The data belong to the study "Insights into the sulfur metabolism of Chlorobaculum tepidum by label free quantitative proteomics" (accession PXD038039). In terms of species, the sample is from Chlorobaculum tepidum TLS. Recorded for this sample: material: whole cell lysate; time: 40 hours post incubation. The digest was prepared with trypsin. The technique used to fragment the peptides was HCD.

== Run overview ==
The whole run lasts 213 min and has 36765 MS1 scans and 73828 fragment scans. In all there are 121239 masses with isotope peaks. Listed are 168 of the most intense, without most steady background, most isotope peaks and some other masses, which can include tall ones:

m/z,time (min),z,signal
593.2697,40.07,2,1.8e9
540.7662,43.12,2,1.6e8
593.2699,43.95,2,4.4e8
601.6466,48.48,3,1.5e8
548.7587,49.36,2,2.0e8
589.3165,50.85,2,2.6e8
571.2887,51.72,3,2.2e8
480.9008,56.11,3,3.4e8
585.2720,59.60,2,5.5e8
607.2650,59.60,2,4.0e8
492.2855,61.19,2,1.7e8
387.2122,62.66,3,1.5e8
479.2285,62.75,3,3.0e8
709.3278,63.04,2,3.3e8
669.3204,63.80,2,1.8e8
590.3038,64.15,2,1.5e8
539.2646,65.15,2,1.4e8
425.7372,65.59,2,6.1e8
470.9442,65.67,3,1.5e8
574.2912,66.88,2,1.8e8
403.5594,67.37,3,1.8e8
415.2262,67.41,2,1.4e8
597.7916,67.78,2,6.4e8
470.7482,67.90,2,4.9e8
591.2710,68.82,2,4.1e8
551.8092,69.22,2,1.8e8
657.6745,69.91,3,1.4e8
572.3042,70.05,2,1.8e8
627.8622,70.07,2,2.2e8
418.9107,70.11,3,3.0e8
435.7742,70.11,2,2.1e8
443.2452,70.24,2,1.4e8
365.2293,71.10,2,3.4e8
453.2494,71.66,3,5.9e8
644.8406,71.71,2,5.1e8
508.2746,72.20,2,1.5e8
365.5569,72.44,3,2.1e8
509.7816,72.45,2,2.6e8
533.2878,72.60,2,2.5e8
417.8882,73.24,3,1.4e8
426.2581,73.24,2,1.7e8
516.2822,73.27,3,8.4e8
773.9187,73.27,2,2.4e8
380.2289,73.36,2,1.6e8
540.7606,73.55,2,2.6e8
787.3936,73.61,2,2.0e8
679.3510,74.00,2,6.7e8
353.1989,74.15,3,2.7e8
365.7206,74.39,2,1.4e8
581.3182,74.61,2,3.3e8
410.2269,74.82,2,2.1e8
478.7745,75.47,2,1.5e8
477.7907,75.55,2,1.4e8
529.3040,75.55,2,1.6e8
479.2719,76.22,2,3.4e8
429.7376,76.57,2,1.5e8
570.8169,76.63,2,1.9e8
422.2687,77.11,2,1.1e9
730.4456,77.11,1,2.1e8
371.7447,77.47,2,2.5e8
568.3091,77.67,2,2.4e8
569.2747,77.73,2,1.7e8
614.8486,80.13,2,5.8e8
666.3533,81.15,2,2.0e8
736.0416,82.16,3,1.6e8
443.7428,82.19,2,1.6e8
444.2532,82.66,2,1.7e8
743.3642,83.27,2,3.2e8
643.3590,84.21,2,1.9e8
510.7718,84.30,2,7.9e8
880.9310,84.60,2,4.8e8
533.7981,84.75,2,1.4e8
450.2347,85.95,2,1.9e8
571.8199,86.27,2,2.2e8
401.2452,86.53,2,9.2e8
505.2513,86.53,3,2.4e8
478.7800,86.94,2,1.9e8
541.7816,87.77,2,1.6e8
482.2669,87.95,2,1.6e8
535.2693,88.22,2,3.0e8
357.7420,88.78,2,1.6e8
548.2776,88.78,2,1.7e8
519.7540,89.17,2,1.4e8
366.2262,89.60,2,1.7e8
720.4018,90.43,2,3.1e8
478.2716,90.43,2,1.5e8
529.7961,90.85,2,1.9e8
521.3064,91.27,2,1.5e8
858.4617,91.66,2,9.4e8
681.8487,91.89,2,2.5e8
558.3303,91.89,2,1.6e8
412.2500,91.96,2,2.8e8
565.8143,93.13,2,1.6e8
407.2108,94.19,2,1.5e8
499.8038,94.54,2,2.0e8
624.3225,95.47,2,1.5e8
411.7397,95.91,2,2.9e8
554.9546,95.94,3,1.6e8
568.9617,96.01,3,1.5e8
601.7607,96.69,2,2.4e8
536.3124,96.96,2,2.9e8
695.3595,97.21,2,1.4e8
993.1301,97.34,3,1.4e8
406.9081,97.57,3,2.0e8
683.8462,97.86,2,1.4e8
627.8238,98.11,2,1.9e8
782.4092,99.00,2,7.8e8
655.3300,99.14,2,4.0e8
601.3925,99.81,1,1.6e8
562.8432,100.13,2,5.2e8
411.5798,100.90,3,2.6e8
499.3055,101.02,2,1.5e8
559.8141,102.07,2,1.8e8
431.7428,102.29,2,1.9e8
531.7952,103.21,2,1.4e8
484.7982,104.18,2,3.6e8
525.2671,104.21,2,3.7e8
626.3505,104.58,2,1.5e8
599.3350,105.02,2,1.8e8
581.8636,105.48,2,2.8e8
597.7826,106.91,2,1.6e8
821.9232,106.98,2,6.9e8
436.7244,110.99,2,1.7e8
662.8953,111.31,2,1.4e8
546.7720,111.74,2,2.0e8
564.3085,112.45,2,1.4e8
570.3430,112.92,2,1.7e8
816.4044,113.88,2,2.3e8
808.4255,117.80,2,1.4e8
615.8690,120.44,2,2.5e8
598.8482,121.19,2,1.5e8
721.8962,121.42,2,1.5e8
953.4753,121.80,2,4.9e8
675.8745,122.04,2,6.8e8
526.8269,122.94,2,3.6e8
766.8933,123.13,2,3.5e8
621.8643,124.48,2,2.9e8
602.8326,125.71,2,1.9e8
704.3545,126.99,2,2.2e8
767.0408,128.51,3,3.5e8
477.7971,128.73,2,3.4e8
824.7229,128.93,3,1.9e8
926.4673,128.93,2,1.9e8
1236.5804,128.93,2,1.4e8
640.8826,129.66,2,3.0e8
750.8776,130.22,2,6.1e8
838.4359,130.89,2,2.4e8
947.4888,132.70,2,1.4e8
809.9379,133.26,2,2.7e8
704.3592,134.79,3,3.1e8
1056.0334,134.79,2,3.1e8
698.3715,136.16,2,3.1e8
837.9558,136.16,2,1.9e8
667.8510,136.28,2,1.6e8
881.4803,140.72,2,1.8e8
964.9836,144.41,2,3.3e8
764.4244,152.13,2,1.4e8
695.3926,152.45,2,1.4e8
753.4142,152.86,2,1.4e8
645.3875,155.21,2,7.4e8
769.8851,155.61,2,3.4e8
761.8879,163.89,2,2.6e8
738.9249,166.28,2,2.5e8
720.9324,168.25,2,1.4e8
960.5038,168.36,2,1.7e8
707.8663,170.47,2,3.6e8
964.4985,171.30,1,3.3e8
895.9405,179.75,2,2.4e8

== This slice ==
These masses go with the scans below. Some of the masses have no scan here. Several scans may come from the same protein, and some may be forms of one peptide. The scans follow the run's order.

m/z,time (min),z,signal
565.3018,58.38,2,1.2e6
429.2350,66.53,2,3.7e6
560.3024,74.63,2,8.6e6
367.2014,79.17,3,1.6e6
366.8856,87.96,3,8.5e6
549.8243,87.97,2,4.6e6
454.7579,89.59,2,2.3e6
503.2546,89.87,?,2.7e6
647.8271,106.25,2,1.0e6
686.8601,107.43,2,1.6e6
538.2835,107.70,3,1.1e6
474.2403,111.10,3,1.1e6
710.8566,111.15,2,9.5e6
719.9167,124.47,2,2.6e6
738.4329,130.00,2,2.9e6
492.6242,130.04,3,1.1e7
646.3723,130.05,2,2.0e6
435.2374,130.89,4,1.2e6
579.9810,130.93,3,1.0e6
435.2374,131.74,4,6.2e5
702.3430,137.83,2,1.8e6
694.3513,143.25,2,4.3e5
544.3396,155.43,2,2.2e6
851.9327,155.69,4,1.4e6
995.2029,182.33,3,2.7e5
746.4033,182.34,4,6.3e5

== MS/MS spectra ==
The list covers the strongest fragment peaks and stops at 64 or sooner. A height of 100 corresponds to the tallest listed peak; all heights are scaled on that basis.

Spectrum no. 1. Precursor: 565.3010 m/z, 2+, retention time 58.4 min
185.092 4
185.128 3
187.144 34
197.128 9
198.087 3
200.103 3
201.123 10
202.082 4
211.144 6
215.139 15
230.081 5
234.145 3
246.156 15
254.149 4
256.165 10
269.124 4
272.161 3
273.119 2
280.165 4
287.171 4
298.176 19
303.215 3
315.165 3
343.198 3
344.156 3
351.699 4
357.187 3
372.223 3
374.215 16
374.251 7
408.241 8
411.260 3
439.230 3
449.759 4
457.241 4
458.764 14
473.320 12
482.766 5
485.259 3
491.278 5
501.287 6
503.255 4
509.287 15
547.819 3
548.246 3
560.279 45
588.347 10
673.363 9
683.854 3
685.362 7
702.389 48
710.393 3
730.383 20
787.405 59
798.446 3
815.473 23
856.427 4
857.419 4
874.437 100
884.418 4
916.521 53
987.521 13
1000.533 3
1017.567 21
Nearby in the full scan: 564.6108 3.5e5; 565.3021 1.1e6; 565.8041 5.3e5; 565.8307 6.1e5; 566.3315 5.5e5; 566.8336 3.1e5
ID: AALSGGIGEAQR - near certain
Source protein: Uncharacterized protein (CT0657, Q8KEN0)
Peaks accounted for: 185.128 [internal AL], 200.103 [internal AQ], 201.123 [internal LS], 202.082 [internal SGG], 254.149 [internal ALS-18], 256.165 [b3], 272.161 [internal ALS], 315.165 [internal LSGG], 343.198 [b4], 357.187 [y3-17], 374.215 [y3], 439.230 [b6-18], 457.241 [b6], 485.259 [y10-18^2], 503.255 [y4], 560.279 [y5], 673.363 [y6], 730.383 [y7], 787.405 [y8], 856.427 [y9-18], 874.437 [y9], 987.521 [y10]

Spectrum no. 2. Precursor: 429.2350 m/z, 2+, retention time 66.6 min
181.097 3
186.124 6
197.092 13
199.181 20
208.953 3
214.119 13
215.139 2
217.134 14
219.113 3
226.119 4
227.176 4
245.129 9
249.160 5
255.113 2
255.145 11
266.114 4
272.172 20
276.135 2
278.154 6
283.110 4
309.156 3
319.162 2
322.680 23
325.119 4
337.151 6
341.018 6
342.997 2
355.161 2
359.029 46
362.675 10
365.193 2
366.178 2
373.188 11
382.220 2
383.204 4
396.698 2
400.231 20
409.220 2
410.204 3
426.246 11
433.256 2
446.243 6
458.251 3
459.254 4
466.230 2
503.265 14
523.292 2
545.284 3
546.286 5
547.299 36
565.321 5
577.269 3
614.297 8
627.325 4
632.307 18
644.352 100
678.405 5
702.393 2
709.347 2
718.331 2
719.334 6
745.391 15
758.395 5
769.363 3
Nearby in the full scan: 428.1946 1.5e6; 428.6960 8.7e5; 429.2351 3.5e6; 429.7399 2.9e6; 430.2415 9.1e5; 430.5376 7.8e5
ID: VNPFQPR - near certain
Source protein: Partitioning protein, ParB family (CT1851, Q8KBD7)
Peaks accounted for: 186.124 [a2], 197.092 [b2-17], 214.119 [b2], 217.134 [internal PF-28], 226.119 [internal QP], 245.129 [internal PF], 255.145 [y2-17], 272.172 [y2], 276.135 [internal FQ], 322.680 [y5^2], 373.188 [internal PFQ], 382.220 [y3-18], 383.204 [y3-17], 400.231 [y3], 547.299 [y4], 627.325 [y5-17], 644.352 [y5], 758.395 [y6]
Likely interfering peptide: ILEGPAMK (2+), giving 227.176 [b2], 278.154 [y2], 446.243 [y4], 503.265 [y5], 632.307 [y6], 745.391 [y7]

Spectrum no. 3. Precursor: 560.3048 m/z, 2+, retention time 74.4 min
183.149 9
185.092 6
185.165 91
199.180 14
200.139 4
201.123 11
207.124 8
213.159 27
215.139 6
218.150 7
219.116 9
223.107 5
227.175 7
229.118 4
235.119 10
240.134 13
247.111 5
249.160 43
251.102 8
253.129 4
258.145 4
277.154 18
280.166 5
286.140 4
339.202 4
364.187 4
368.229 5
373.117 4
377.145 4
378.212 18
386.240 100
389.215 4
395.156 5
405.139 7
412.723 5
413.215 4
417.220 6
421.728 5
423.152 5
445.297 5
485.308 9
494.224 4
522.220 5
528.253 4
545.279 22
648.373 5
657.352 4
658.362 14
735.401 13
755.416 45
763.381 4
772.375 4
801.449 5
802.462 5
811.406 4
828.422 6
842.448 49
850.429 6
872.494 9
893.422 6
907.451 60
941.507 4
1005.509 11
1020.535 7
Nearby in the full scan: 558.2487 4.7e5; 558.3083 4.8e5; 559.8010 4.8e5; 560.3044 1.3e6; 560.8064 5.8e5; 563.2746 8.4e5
ID: VIGDSYVPAAK - near certain
Source protein: Uncharacterized protein (CT0657, Q8KEN0)
Peaks accounted for: 185.165 [a2], 200.139 [y2-18], 201.123 [y2-17], 213.159 [b2], 218.150 [y2], 223.107 [internal SY-28], 240.134 [internal PAA], 251.102 [internal SY], 286.140 [internal IGD], 339.202 [internal VPAA], 368.229 [y4-18], 386.240 [y4], 423.152 [internal GDSY], 485.308 [y5], 648.373 [y6], 735.401 [y7], 850.429 [y8], 907.451 [y9], 1020.535 [y10]
Likely interfering peptide: LYSPLQQNR (2+), giving 277.154 [b2], 364.187 [b3], 417.220 [y3], 545.279 [y4], 658.362 [y5], 755.416 [y6], 842.448 [y7], 1005.509 [y8]

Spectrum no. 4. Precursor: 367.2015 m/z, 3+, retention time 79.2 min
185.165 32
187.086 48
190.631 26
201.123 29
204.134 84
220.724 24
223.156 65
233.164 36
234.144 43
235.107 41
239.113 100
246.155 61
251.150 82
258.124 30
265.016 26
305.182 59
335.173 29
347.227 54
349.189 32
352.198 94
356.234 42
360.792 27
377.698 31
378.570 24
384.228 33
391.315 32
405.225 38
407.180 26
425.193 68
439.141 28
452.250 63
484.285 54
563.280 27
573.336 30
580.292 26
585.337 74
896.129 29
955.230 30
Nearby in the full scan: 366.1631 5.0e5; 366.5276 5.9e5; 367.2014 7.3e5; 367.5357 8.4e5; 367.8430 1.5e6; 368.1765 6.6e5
ID: LSGAWTHLSK - near certain
Source protein: GTPase HflX (hflX, Q8KCN0)
Peaks accounted for: 201.123 [b2], 234.144 [y2], 347.227 [y3], 377.698 [y6-17^2], 484.285 [y4], 585.337 [y5]

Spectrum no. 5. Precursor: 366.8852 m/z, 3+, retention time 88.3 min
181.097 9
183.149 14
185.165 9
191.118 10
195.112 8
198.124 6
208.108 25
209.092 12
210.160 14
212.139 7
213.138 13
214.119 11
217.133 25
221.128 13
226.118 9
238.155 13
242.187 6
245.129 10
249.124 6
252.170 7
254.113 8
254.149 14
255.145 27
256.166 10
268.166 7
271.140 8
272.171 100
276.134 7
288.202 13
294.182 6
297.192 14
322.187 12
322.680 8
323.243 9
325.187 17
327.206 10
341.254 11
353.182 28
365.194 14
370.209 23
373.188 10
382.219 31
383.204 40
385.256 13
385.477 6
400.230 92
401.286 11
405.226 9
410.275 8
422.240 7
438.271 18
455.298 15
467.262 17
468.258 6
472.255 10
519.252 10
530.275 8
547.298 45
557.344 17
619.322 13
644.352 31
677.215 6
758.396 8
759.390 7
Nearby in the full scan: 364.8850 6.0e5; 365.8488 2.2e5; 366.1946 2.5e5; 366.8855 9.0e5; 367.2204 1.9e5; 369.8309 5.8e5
Compared with scan 2, this peptide measures about 241.18 Da heavier. Shared peaks include that scan's y2, y3, y4, y5, y5^2 and y6. Shifted by that mass: that scan's b2 to 455.298 (b4 here).
ID: IKVNPFQPR - near certain
Source protein: Partitioning protein, ParB family (CT1851, Q8KBD7)
Peaks accounted for: 198.124 [internal QP-28], 214.119 [internal VN], 217.133 [internal PF-28], 226.118 [internal QP], 242.187 [b2], 245.129 [internal PF], 255.145 [y2-17], 268.166 [b5-17^2], 272.171 [y2], 276.134 [internal FQ], 322.680 [y5^2], 323.243 [b3-18], 341.254 [b3], 373.188 [internal PFQ], 382.219 [y3-18], 383.204 [y3-17], 400.230 [y3], 438.271 [b4-17], 455.298 [b4], 530.275 [y4-17], 547.298 [y4], 644.352 [y5], 758.396 [y6]

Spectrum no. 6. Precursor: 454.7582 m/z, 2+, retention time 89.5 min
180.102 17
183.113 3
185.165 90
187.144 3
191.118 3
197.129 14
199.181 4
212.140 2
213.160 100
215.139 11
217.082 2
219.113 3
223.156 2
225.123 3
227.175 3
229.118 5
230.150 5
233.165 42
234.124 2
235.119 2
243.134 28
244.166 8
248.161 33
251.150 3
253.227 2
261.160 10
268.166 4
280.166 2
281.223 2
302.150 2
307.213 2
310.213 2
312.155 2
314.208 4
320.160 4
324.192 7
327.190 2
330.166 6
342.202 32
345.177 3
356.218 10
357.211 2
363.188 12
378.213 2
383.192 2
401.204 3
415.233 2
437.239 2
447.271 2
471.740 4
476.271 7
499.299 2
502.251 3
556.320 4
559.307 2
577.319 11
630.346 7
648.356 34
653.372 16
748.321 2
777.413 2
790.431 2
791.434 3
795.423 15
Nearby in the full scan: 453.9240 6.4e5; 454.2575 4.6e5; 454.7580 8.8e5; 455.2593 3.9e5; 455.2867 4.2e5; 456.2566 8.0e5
ID: LFATLDTK - near certain
Source protein: GTPase HflX (hflX, Q8KCN0)
Peaks accounted for: 230.150 [y2-18], 233.165 [a2], 248.161 [y2], 261.160 [b2], 302.150 [internal FAT-18], 312.155 [internal TLD-18], 320.160 [internal FAT], 330.166 [internal TLD], 345.177 [y3-18], 363.188 [y3], 401.204 [internal ATLD], 415.233 [b4-18], 476.271 [y4], 559.307 [y5-18], 577.319 [y5], 630.346 [y6-18], 648.356 [y6], 777.413 [y7-18], 795.423 [y7]

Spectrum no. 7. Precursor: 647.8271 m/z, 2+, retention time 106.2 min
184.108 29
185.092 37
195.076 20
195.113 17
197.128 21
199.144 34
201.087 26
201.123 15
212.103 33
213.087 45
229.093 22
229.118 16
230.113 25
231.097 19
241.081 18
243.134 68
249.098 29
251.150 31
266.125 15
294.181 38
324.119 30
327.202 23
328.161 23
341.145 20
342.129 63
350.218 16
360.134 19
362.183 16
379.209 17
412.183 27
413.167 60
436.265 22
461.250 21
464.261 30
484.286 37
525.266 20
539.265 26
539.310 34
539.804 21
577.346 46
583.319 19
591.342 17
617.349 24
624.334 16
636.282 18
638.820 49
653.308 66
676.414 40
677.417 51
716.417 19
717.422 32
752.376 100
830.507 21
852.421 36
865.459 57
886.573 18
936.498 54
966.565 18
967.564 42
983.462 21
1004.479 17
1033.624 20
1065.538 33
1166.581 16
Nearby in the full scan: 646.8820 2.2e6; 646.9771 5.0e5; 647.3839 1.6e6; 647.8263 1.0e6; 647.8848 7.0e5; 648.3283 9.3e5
ID: QTEALVNNMFK - near certain
Source protein: Partitioning protein, ParB family (CT1851, Q8KBD7)
Peaks accounted for: 201.087 [internal EA], 212.103 [b2-18], 213.087 [b2-17], 229.093 [internal NN], 230.113 [b2], 231.097 [internal TE], 294.181 [y2], 328.161 [internal VNN], 341.145 [b3-18], 342.129 [b3-17], 360.134 [internal NNM], 412.183 [b4-18], 413.167 [b4-17], 525.266 [b5-18], 539.265 [y4], 624.334 [b6-18], 636.282 [y5-17], 638.820 [precursor-18^2], 653.308 [y5], 752.376 [y6], 852.421 [b8-18], 865.459 [y7], 936.498 [y8], 983.462 [b9-18], 1065.538 [y9], 1166.581 [y10]
Likely interfering peptide: VVQHLVKVEEL (2+), giving 199.144 [b2], 327.202 [b3], 464.261 [b4], 577.346 [b5], 617.349 [y5], 676.414 [b6], 716.417 [y6], 966.565 [y8]

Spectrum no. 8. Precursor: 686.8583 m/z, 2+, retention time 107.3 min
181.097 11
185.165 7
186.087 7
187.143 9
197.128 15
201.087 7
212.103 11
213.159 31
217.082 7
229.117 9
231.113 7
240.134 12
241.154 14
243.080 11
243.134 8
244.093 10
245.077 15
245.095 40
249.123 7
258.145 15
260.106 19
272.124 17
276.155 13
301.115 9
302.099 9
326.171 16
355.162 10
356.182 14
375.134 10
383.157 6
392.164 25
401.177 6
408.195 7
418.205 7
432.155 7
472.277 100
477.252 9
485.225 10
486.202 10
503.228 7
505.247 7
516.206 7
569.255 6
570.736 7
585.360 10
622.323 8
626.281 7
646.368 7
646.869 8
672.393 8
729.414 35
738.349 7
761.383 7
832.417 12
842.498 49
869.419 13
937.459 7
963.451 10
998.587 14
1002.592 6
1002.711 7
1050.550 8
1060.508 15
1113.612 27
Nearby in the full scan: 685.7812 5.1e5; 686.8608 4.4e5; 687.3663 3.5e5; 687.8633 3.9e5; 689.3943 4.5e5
ID: MQDGVIGSLPVEK - near certain
Source protein: Partitioning protein, ParB family (CT1851, Q8KBD7)
Peaks accounted for: 243.080 [b2-17], 258.145 [y2-18], 260.106 [b2], 272.124 [internal DGV], 276.155 [y2], 301.115 [internal QDG], 326.171 [internal PVE], 375.134 [b3], 432.155 [b4], 472.277 [y4], 585.360 [y5], 672.393 [y6], 729.414 [y7], 842.498 [y8], 998.587 [y10], 1113.612 [y11]

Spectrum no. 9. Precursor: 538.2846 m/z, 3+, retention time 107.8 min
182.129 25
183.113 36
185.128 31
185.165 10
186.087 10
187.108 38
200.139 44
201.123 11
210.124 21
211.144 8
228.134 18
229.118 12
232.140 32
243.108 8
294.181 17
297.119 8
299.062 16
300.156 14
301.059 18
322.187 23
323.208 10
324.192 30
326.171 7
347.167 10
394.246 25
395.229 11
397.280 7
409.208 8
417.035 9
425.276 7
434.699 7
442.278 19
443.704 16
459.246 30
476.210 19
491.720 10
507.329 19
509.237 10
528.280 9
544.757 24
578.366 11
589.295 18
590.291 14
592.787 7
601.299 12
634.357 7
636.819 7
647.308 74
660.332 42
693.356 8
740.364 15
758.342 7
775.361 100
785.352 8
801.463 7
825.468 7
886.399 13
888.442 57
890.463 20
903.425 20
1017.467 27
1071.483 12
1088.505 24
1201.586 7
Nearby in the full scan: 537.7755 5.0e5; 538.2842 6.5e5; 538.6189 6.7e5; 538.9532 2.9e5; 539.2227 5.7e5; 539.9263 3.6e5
ID: QVLALANQQGMHFR - near certain
Source protein: Probable potassium transport system protein Kup (kup, Q8KAT2)
Peaks accounted for: 185.128 [internal LA], 186.087 [internal AN], 200.139 [a2], 210.124 [b2-18], 228.134 [b2], 243.108 [internal NQ], 322.187 [y2], 323.208 [b3-18], 324.192 [b3-17], 394.246 [b4-18], 395.229 [b4-17], 397.280 [internal VLAL], 443.704 [y7-17^2], 459.246 [y3], 507.329 [b5-18], 509.237 [y8^2], 544.757 [y9^2], 578.366 [b6-18], 590.291 [y4], 592.787 [y10-17^2], 601.299 [y10^2], 636.819 [y11^2], 647.308 [y5], 693.356 [y12^2], 758.342 [y6-17], 775.361 [y6], 886.399 [y7-17], 903.425 [y7], 1017.467 [y8], 1071.483 [y9-17], 1088.505 [y9], 1201.586 [y10]

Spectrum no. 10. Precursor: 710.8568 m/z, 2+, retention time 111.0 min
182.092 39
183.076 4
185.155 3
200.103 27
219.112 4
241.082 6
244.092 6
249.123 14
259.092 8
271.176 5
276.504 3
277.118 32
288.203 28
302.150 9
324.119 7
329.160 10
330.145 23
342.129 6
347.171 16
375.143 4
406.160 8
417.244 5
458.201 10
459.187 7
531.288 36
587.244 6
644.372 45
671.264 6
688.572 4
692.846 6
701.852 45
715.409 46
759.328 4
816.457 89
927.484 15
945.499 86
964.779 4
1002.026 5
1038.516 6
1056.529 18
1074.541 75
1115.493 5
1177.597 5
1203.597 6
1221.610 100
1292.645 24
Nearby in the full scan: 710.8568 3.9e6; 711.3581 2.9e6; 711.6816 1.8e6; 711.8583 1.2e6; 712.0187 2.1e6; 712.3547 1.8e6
ID: QAFEETALNELR - near certain
Source protein: Partitioning protein, ParB family (CT1851, Q8KBD7)
Peaks accounted for: 182.092 [b2-18], 183.076 [b2-17], 200.103 [b2], 219.112 [internal AF], 241.082 [internal EE-18], 244.092 [internal NE], 249.123 [internal FE-28], 259.092 [internal EE], 271.176 [y2-17], 277.118 [internal FE], 288.203 [y2], 329.160 [b3-18], 330.145 [b3-17], 347.171 [b3], 406.160 [internal FEE], 417.244 [y3], 458.201 [b4-18], 459.187 [b4-17], 531.288 [y4], 587.244 [b5-18], 644.372 [y5], 701.852 [precursor-18^2], 715.409 [y6], 759.328 [b7-18], 816.457 [y7], 927.484 [y8-18], 945.499 [y8], 1056.529 [y9-18], 1074.541 [y9], 1115.493 [b10-18], 1203.597 [y10-18], 1221.610 [y10], 1292.645 [y11]

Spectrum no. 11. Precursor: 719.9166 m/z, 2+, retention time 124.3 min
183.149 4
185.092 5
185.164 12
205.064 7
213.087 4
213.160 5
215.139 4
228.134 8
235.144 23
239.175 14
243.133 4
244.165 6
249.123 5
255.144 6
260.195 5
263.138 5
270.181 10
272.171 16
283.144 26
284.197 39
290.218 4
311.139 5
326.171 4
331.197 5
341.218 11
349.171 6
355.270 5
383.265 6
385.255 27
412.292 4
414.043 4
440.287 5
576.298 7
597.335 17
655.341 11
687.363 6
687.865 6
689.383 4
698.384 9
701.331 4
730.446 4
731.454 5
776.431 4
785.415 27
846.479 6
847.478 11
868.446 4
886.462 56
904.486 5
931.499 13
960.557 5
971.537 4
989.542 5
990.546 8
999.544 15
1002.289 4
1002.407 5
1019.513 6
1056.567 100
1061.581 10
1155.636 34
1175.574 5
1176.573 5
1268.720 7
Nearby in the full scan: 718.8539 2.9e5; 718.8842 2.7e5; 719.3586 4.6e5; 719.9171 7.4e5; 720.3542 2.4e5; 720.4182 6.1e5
ID: AVLVGITSTPDIPR - near certain
Source protein: GTPase HflX (hflX, Q8KCN0)
Peaks accounted for: 185.092 [internal PD-28], 185.164 [internal VL-28], 213.087 [internal PD], 213.160 [internal VL], 215.139 [internal IT], 255.144 [y2-17], 270.181 [internal LVG], 272.171 [y2], 284.197 [b3], 326.171 [internal PDI], 355.270 [a4], 383.265 [b4], 385.255 [y3], 412.292 [a5], 440.287 [b5], 597.335 [y5], 698.384 [y6], 785.415 [y7], 868.446 [y8-18], 886.462 [y8], 999.544 [y9], 1056.567 [y10], 1155.636 [y11], 1268.720 [y12]

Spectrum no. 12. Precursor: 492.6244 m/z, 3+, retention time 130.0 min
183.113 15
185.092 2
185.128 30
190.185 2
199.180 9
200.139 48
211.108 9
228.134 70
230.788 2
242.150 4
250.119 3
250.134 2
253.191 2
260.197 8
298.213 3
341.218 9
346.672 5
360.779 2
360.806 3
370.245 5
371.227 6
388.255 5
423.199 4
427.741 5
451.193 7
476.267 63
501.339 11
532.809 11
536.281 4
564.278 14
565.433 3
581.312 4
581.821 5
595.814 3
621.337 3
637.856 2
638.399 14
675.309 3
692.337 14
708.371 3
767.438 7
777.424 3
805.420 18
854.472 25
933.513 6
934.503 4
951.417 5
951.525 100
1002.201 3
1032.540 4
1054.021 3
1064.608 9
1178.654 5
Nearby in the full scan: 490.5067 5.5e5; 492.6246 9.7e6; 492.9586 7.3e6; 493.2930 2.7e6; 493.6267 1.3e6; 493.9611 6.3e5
ID: ALINLPSEHLQLK - near certain
Source protein: Partitioning protein, ParB family (CT1851, Q8KBD7)
Peaks accounted for: 185.092 [internal PS], 185.128 [b2], 200.139 [internal IN-28], 228.134 [internal IN], 242.150 [internal LQ], 260.197 [y2], 298.213 [b3], 341.218 [internal LIN], 370.245 [y3-18], 371.227 [y3-17], 388.255 [y3], 427.741 [y7^2], 451.193 [internal PSEH], 476.267 [y8^2], 501.339 [y4], 532.809 [y9^2], 564.278 [internal PSEHL], 581.312 [y10-17^2], 637.856 [y11-17^2], 638.399 [y5], 692.337 [internal PSEHLQ], 767.438 [y6], 854.472 [y7], 933.513 [y8-18], 934.503 [y8-17], 951.525 [y8], 1064.608 [y9], 1178.654 [y10]

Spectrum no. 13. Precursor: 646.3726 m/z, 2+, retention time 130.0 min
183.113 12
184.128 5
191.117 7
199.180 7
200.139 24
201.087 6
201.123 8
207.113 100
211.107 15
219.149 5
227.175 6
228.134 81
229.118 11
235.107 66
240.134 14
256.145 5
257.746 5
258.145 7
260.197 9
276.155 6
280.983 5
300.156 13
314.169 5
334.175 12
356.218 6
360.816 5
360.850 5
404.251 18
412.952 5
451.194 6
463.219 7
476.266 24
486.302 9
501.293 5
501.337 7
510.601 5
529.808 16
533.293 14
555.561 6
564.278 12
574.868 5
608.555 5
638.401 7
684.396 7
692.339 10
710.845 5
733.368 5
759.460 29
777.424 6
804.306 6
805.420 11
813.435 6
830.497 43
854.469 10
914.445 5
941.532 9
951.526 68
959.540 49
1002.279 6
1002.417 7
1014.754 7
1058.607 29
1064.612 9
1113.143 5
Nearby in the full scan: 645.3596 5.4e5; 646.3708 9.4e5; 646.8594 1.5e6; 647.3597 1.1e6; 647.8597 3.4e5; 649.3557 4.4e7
Compared with scan 12, the neutral mass is about 184.12 Da lighter. The two peak together, so the shorter may have broken off the longer in the ion source. Recurring here: that scan's y2, y4, y5, y7, y8, y8^2 and y9.
ID: INLPSEHLQLK - near certain
Source protein: Partitioning protein, ParB family (CT1851, Q8KBD7)
Peaks accounted for: 200.139 [a2], 211.107 [b2-17], 228.134 [b2], 260.197 [y2], 451.194 [internal PSEH], 476.266 [y8^2], 501.337 [y4], 564.278 [internal PSEHL], 638.401 [y5], 692.339 [internal PSEHLQ], 854.469 [y7], 951.526 [y8], 1064.612 [y9]

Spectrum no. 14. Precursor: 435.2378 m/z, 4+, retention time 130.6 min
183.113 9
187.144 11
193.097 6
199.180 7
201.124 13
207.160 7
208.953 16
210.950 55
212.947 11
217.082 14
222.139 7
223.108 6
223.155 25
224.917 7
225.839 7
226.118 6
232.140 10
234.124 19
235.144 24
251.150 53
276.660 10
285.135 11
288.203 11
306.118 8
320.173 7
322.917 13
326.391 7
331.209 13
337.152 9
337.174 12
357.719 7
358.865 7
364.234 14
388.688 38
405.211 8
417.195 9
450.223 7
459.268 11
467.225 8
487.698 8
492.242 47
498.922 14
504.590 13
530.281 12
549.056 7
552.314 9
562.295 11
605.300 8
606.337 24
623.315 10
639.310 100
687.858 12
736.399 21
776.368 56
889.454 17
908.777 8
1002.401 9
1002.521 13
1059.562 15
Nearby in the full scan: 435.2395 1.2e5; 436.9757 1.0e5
ID: ILHSEVGLLHFSTER - near certain
Source protein: Probable potassium transport system protein Kup (kup, Q8KAT2)
Peaks accounted for: 199.180 [a2], 217.082 [internal SE], 223.155 [internal LH-28], 251.150 [internal LH], 285.135 [internal HF], 364.234 [b3], 388.688 [y6^2], 405.211 [y3], 467.225 [internal LHSE], 492.242 [y4], 504.590 [y13^3], 530.281 [y9^2], 562.295 [b5-18], 639.310 [y5], 687.858 [y12^2], 736.399 [b7], 776.368 [y6], 889.454 [y7], 1059.562 [y9]

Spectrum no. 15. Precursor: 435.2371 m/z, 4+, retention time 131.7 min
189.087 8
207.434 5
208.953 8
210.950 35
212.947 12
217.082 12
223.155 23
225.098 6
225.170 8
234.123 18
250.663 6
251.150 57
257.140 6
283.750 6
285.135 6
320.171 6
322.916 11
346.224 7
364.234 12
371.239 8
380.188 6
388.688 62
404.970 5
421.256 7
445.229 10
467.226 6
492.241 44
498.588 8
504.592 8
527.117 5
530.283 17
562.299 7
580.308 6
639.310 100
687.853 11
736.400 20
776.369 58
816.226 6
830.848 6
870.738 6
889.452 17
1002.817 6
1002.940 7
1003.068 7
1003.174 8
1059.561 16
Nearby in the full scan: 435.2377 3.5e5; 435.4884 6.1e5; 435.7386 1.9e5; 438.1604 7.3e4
The same precursor as scan 14. Recurring here: that scan's y5, y6, y6^2, y7, y9, y9^2, y12^2 and y13^3.
ID: ILHSEVGLLHFSTER - near certain
Source protein: Probable potassium transport system protein Kup (kup, Q8KAT2)
Peaks accounted for: 189.087 [internal ST], 217.082 [internal SE], 223.155 [internal LH-28], 225.098 [internal HS], 251.150 [internal LH], 257.140 [internal HF-28], 285.135 [internal HF], 346.224 [b3-18], 364.234 [b3], 388.688 [y6^2], 421.256 [internal GLLH], 445.229 [y7^2], 467.226 [internal LHSE], 492.241 [y4], 504.592 [y13^3], 530.283 [y9^2], 562.299 [b5-18], 580.308 [b5], 639.310 [y5], 687.853 [y12^2], 736.400 [b7], 776.369 [y6], 889.452 [y7], 1059.561 [y9]

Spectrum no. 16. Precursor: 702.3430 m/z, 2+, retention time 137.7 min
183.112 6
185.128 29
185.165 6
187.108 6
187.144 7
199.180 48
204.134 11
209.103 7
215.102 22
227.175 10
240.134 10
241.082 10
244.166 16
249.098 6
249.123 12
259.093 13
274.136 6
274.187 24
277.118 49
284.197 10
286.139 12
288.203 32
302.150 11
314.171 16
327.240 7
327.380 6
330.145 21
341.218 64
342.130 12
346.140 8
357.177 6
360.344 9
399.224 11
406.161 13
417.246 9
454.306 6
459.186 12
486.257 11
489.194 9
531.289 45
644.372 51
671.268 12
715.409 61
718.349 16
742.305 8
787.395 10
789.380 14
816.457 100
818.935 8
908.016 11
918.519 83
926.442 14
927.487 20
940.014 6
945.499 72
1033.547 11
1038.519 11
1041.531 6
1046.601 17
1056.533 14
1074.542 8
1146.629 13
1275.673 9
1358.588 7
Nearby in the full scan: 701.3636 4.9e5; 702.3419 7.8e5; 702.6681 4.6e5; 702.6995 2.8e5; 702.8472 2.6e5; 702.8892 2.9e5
Relative to scan 10, the neutral mass is about 17.03 Da lighter. Shared peaks include that scan's y2, y3, y4, y5, y6, y7, y8 and y9. Shifted by that mass: scan 10's b3 to 330.145.
ID: [Gln->pyro-Glu]-QAFEETALNELR - near certain
Source protein: Partitioning protein, ParB family (CT1851, Q8KBD7)
Peaks accounted for: 288.203 [y2], 302.150 [a3], 330.145 [b3], 357.177 [internal LNE], 406.161 [internal FEE], 417.246 [y3], 459.186 [b4], 531.289 [y4], 644.372 [y5], 671.268 [b6-18], 715.409 [y6], 742.305 [b7-18], 816.457 [y7], 927.487 [y8-18], 945.499 [y8], 1056.533 [y9-18], 1074.542 [y9]

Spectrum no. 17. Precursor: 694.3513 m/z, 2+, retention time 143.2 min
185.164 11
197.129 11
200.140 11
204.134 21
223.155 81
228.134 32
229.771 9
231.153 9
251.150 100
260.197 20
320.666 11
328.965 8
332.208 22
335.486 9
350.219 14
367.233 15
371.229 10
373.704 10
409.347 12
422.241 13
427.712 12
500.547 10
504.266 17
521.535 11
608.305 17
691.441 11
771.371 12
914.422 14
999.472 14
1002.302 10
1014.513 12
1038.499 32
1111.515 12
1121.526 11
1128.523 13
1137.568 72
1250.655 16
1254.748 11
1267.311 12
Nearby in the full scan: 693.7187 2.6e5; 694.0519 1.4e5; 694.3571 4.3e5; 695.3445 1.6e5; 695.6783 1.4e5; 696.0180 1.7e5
ID: HLVEEYLDELK - very likely
Source protein: GTPase HflX (hflX, Q8KCN0)
Peaks accounted for: 223.155 [a2], 251.150 [b2], 260.197 [y2], 332.208 [b3-18], 350.219 [b3], 371.229 [y3-18], 504.266 [y4], 608.305 [b5], 771.371 [b6], 999.472 [b8], 1038.499 [y8], 1128.523 [b9], 1137.568 [y9], 1250.655 [y10]

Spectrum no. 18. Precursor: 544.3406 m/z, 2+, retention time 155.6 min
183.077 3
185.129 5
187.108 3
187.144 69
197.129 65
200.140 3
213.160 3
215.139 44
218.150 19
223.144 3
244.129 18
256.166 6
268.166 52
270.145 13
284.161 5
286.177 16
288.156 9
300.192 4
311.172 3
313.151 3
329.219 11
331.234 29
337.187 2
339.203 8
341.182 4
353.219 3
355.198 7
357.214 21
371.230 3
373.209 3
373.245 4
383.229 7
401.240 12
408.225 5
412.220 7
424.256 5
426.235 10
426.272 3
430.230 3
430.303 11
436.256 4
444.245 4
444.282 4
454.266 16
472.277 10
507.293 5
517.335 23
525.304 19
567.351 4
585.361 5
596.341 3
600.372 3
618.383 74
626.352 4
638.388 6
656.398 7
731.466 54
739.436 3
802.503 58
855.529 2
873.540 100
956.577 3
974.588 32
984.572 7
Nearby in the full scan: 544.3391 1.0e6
ID: LATKVSLVEK - very likely
Source protein: Partitioning protein, ParB family (CT1851, Q8KBD7)
Peaks accounted for: 185.129 [b2], 268.166 [b3-18], 286.177 [b3], 300.192 [internal VSL], 329.219 [internal TKV], 357.214 [y3-18], 600.372 [b6], 656.398 [y6-18], 802.503 [y7], 956.577 [y9-18], 974.588 [y9]

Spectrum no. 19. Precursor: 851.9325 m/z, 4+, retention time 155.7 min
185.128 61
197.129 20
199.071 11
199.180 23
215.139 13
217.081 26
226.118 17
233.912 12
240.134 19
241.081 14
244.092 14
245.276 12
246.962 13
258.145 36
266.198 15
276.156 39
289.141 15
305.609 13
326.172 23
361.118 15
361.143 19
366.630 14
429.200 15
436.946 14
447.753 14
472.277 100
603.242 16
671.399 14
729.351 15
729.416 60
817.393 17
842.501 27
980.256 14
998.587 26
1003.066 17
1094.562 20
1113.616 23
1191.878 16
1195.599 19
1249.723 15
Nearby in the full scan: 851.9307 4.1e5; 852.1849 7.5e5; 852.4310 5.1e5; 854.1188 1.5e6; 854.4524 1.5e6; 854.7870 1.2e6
Relative to scan 8, this peptide measures about 2032.00 Da heavier. Shared peaks include that scan's y2, y4, y7, y8, y10 and y11.
ID: ALISEEGFAVAEKAEETEKMQDGVIGSLPVEK - very likely
Source protein: Partitioning protein, ParB family (CT1851, Q8KBD7)
Peaks accounted for: 185.128 [b2], 197.129 [internal PV], 199.071 [internal SE-18], 217.081 [internal SE], 244.092 [internal QD], 258.145 [y2-18], 276.156 [y2], 326.172 [internal PVE], 472.277 [y4], 729.416 [y7], 842.501 [y8], 998.587 [y10], 1094.562 [y20^2], 1113.616 [y11]

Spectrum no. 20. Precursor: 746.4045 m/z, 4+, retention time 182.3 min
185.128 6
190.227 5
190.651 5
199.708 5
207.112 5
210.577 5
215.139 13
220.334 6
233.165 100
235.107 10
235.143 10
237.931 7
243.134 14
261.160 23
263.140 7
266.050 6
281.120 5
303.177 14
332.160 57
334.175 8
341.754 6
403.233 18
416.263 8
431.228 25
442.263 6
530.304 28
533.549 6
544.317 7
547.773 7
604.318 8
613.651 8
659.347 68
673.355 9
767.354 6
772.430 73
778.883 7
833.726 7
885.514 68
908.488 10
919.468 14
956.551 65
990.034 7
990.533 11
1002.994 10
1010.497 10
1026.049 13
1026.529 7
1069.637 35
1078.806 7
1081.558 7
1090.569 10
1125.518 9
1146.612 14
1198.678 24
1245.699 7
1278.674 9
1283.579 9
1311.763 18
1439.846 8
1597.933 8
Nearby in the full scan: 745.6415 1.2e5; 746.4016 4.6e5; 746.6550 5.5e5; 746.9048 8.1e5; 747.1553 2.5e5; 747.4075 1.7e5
ID: FIPAYVIEAHEDASKLELALIENIQR - near certain
Source protein: Partitioning protein, ParB family (CT1851, Q8KBD7)
Peaks accounted for: 185.128 [internal LA], 207.112 [internal AY-28], 215.139 [internal IE-28], 233.165 [a2], 235.107 [internal AY], 235.143 [internal YV-28], 243.134 [internal IE], 261.160 [b2], 263.140 [internal YV], 303.177 [y2], 332.160 [internal PAY], 334.175 [internal AYV], 416.263 [y3], 431.228 [internal PAYV], 530.304 [y4], 659.347 [y5], 673.355 [internal PAYVIE], 772.430 [y6], 885.514 [y7], 956.551 [y8], 990.034 [y17^2], 990.533 [y17^2 M+1], 1069.637 [y9], 1081.558 [y19-17^2], 1146.612 [y20^2], 1198.678 [y10], 1311.763 [y11], 1439.846 [y12], 1597.933 [y14]

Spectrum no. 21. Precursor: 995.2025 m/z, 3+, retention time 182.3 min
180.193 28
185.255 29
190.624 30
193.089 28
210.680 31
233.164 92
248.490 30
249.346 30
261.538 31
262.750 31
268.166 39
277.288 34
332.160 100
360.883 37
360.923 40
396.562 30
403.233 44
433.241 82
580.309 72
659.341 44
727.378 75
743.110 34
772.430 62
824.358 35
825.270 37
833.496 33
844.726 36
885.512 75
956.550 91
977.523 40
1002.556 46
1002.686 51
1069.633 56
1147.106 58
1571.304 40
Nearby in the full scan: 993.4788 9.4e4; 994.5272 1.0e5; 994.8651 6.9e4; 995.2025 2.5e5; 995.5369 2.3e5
ID: FIPAYVIEAHEDASKLELALIENIQR via the M+1 peak - toss-up
Source protein: Partitioning protein, ParB family (CT1851, Q8KBD7), if the peptide is right
Peaks accounted for: 233.164 [a2], 332.160 [internal PAY], 659.341 [y5], 772.430 [y6], 885.512 [y7], 956.550 [y8], 1069.633 [y9]

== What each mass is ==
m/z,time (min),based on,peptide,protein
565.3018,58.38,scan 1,AALSGGIGEAQR,Uncharacterized protein (Q8KEN0)
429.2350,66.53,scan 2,VNPFQPR,"Partitioning protein, ParB family (Q8KBD7)"
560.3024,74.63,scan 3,VIGDSYVPAAK,Uncharacterized protein (Q8KEN0)
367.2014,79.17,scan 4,LSGAWTHLSK,hflX
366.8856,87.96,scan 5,IKVNPFQPR,"Partitioning protein, ParB family (Q8KBD7)"
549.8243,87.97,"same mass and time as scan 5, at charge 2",IKVNPFQPR,"Partitioning protein, ParB family (Q8KBD7)"
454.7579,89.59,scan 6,LFATLDTK,hflX
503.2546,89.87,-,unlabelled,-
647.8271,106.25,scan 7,QTEALVNNMFK,"Partitioning protein, ParB family (Q8KBD7)"
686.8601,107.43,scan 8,MQDGVIGSLPVEK,"Partitioning protein, ParB family (Q8KBD7)"
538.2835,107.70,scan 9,QVLALANQQGMHFR,kup
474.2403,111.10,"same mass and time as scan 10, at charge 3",QAFEETALNELR,"Partitioning protein, ParB family (Q8KBD7)"
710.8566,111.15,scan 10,QAFEETALNELR,"Partitioning protein, ParB family (Q8KBD7)"
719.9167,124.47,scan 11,AVLVGITSTPDIPR,hflX
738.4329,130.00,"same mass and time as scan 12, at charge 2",ALINLPSEHLQLK,"Partitioning protein, ParB family (Q8KBD7)"
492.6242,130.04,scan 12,ALINLPSEHLQLK,"Partitioning protein, ParB family (Q8KBD7)"
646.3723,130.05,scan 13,INLPSEHLQLK,"Partitioning protein, ParB family (Q8KBD7)"
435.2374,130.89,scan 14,ILHSEVGLLHFSTER,kup
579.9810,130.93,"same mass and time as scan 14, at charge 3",ILHSEVGLLHFSTER,kup
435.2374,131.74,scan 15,ILHSEVGLLHFSTER,kup
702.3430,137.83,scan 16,[Gln->pyro-Glu]-QAFEETALNELR,"Partitioning protein, ParB family (Q8KBD7)"
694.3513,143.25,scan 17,HLVEEYLDELK,hflX
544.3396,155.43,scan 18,LATKVSLVEK,"Partitioning protein, ParB family (Q8KBD7)"
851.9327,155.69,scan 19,ALISEEGFAVAEKAEETEKMQDGVIGSLPVEK,"Partitioning protein, ParB family (Q8KBD7)"
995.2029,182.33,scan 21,FIPAYVIEAHEDASKLELALIENIQR via the M+1 peak (uncertain),"Partitioning protein, ParB family (Q8KBD7), if the peptide is right"
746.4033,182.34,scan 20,FIPAYVIEAHEDASKLELALIENIQR,"Partitioning protein, ParB family (Q8KBD7)"

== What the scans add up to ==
- Scans 1 and 3: 2 peptides of Uncharacterized protein (CT0657, Q8KEN0). These scans cover residues 92-102 and 117-128 of its 181 residues.
- Scans 2, 5, 7, 8, 10, 12, 13, 16, 18, 19 and 20: 10 peptides of Partitioning protein, ParB family (CT1851, Q8KBD7). These scans cover residues 12-64, 104-129, 195-207, 221-231 and 259-268 of its 294 residues. Scan 21 may belong here too.
- Scans 4, 6, 11 and 17: 4 peptides of GTPase HflX (hflX, Q8KCN0). These scans cover residues 13-37, 142-151 and 233-240 of its 441 residues.
- Scans 9, 14 and 15: 2 peptides of Probable potassium transport system protein Kup (kup, Q8KAT2). These scans cover residues 491-505 and 541-554 of its 613 residues.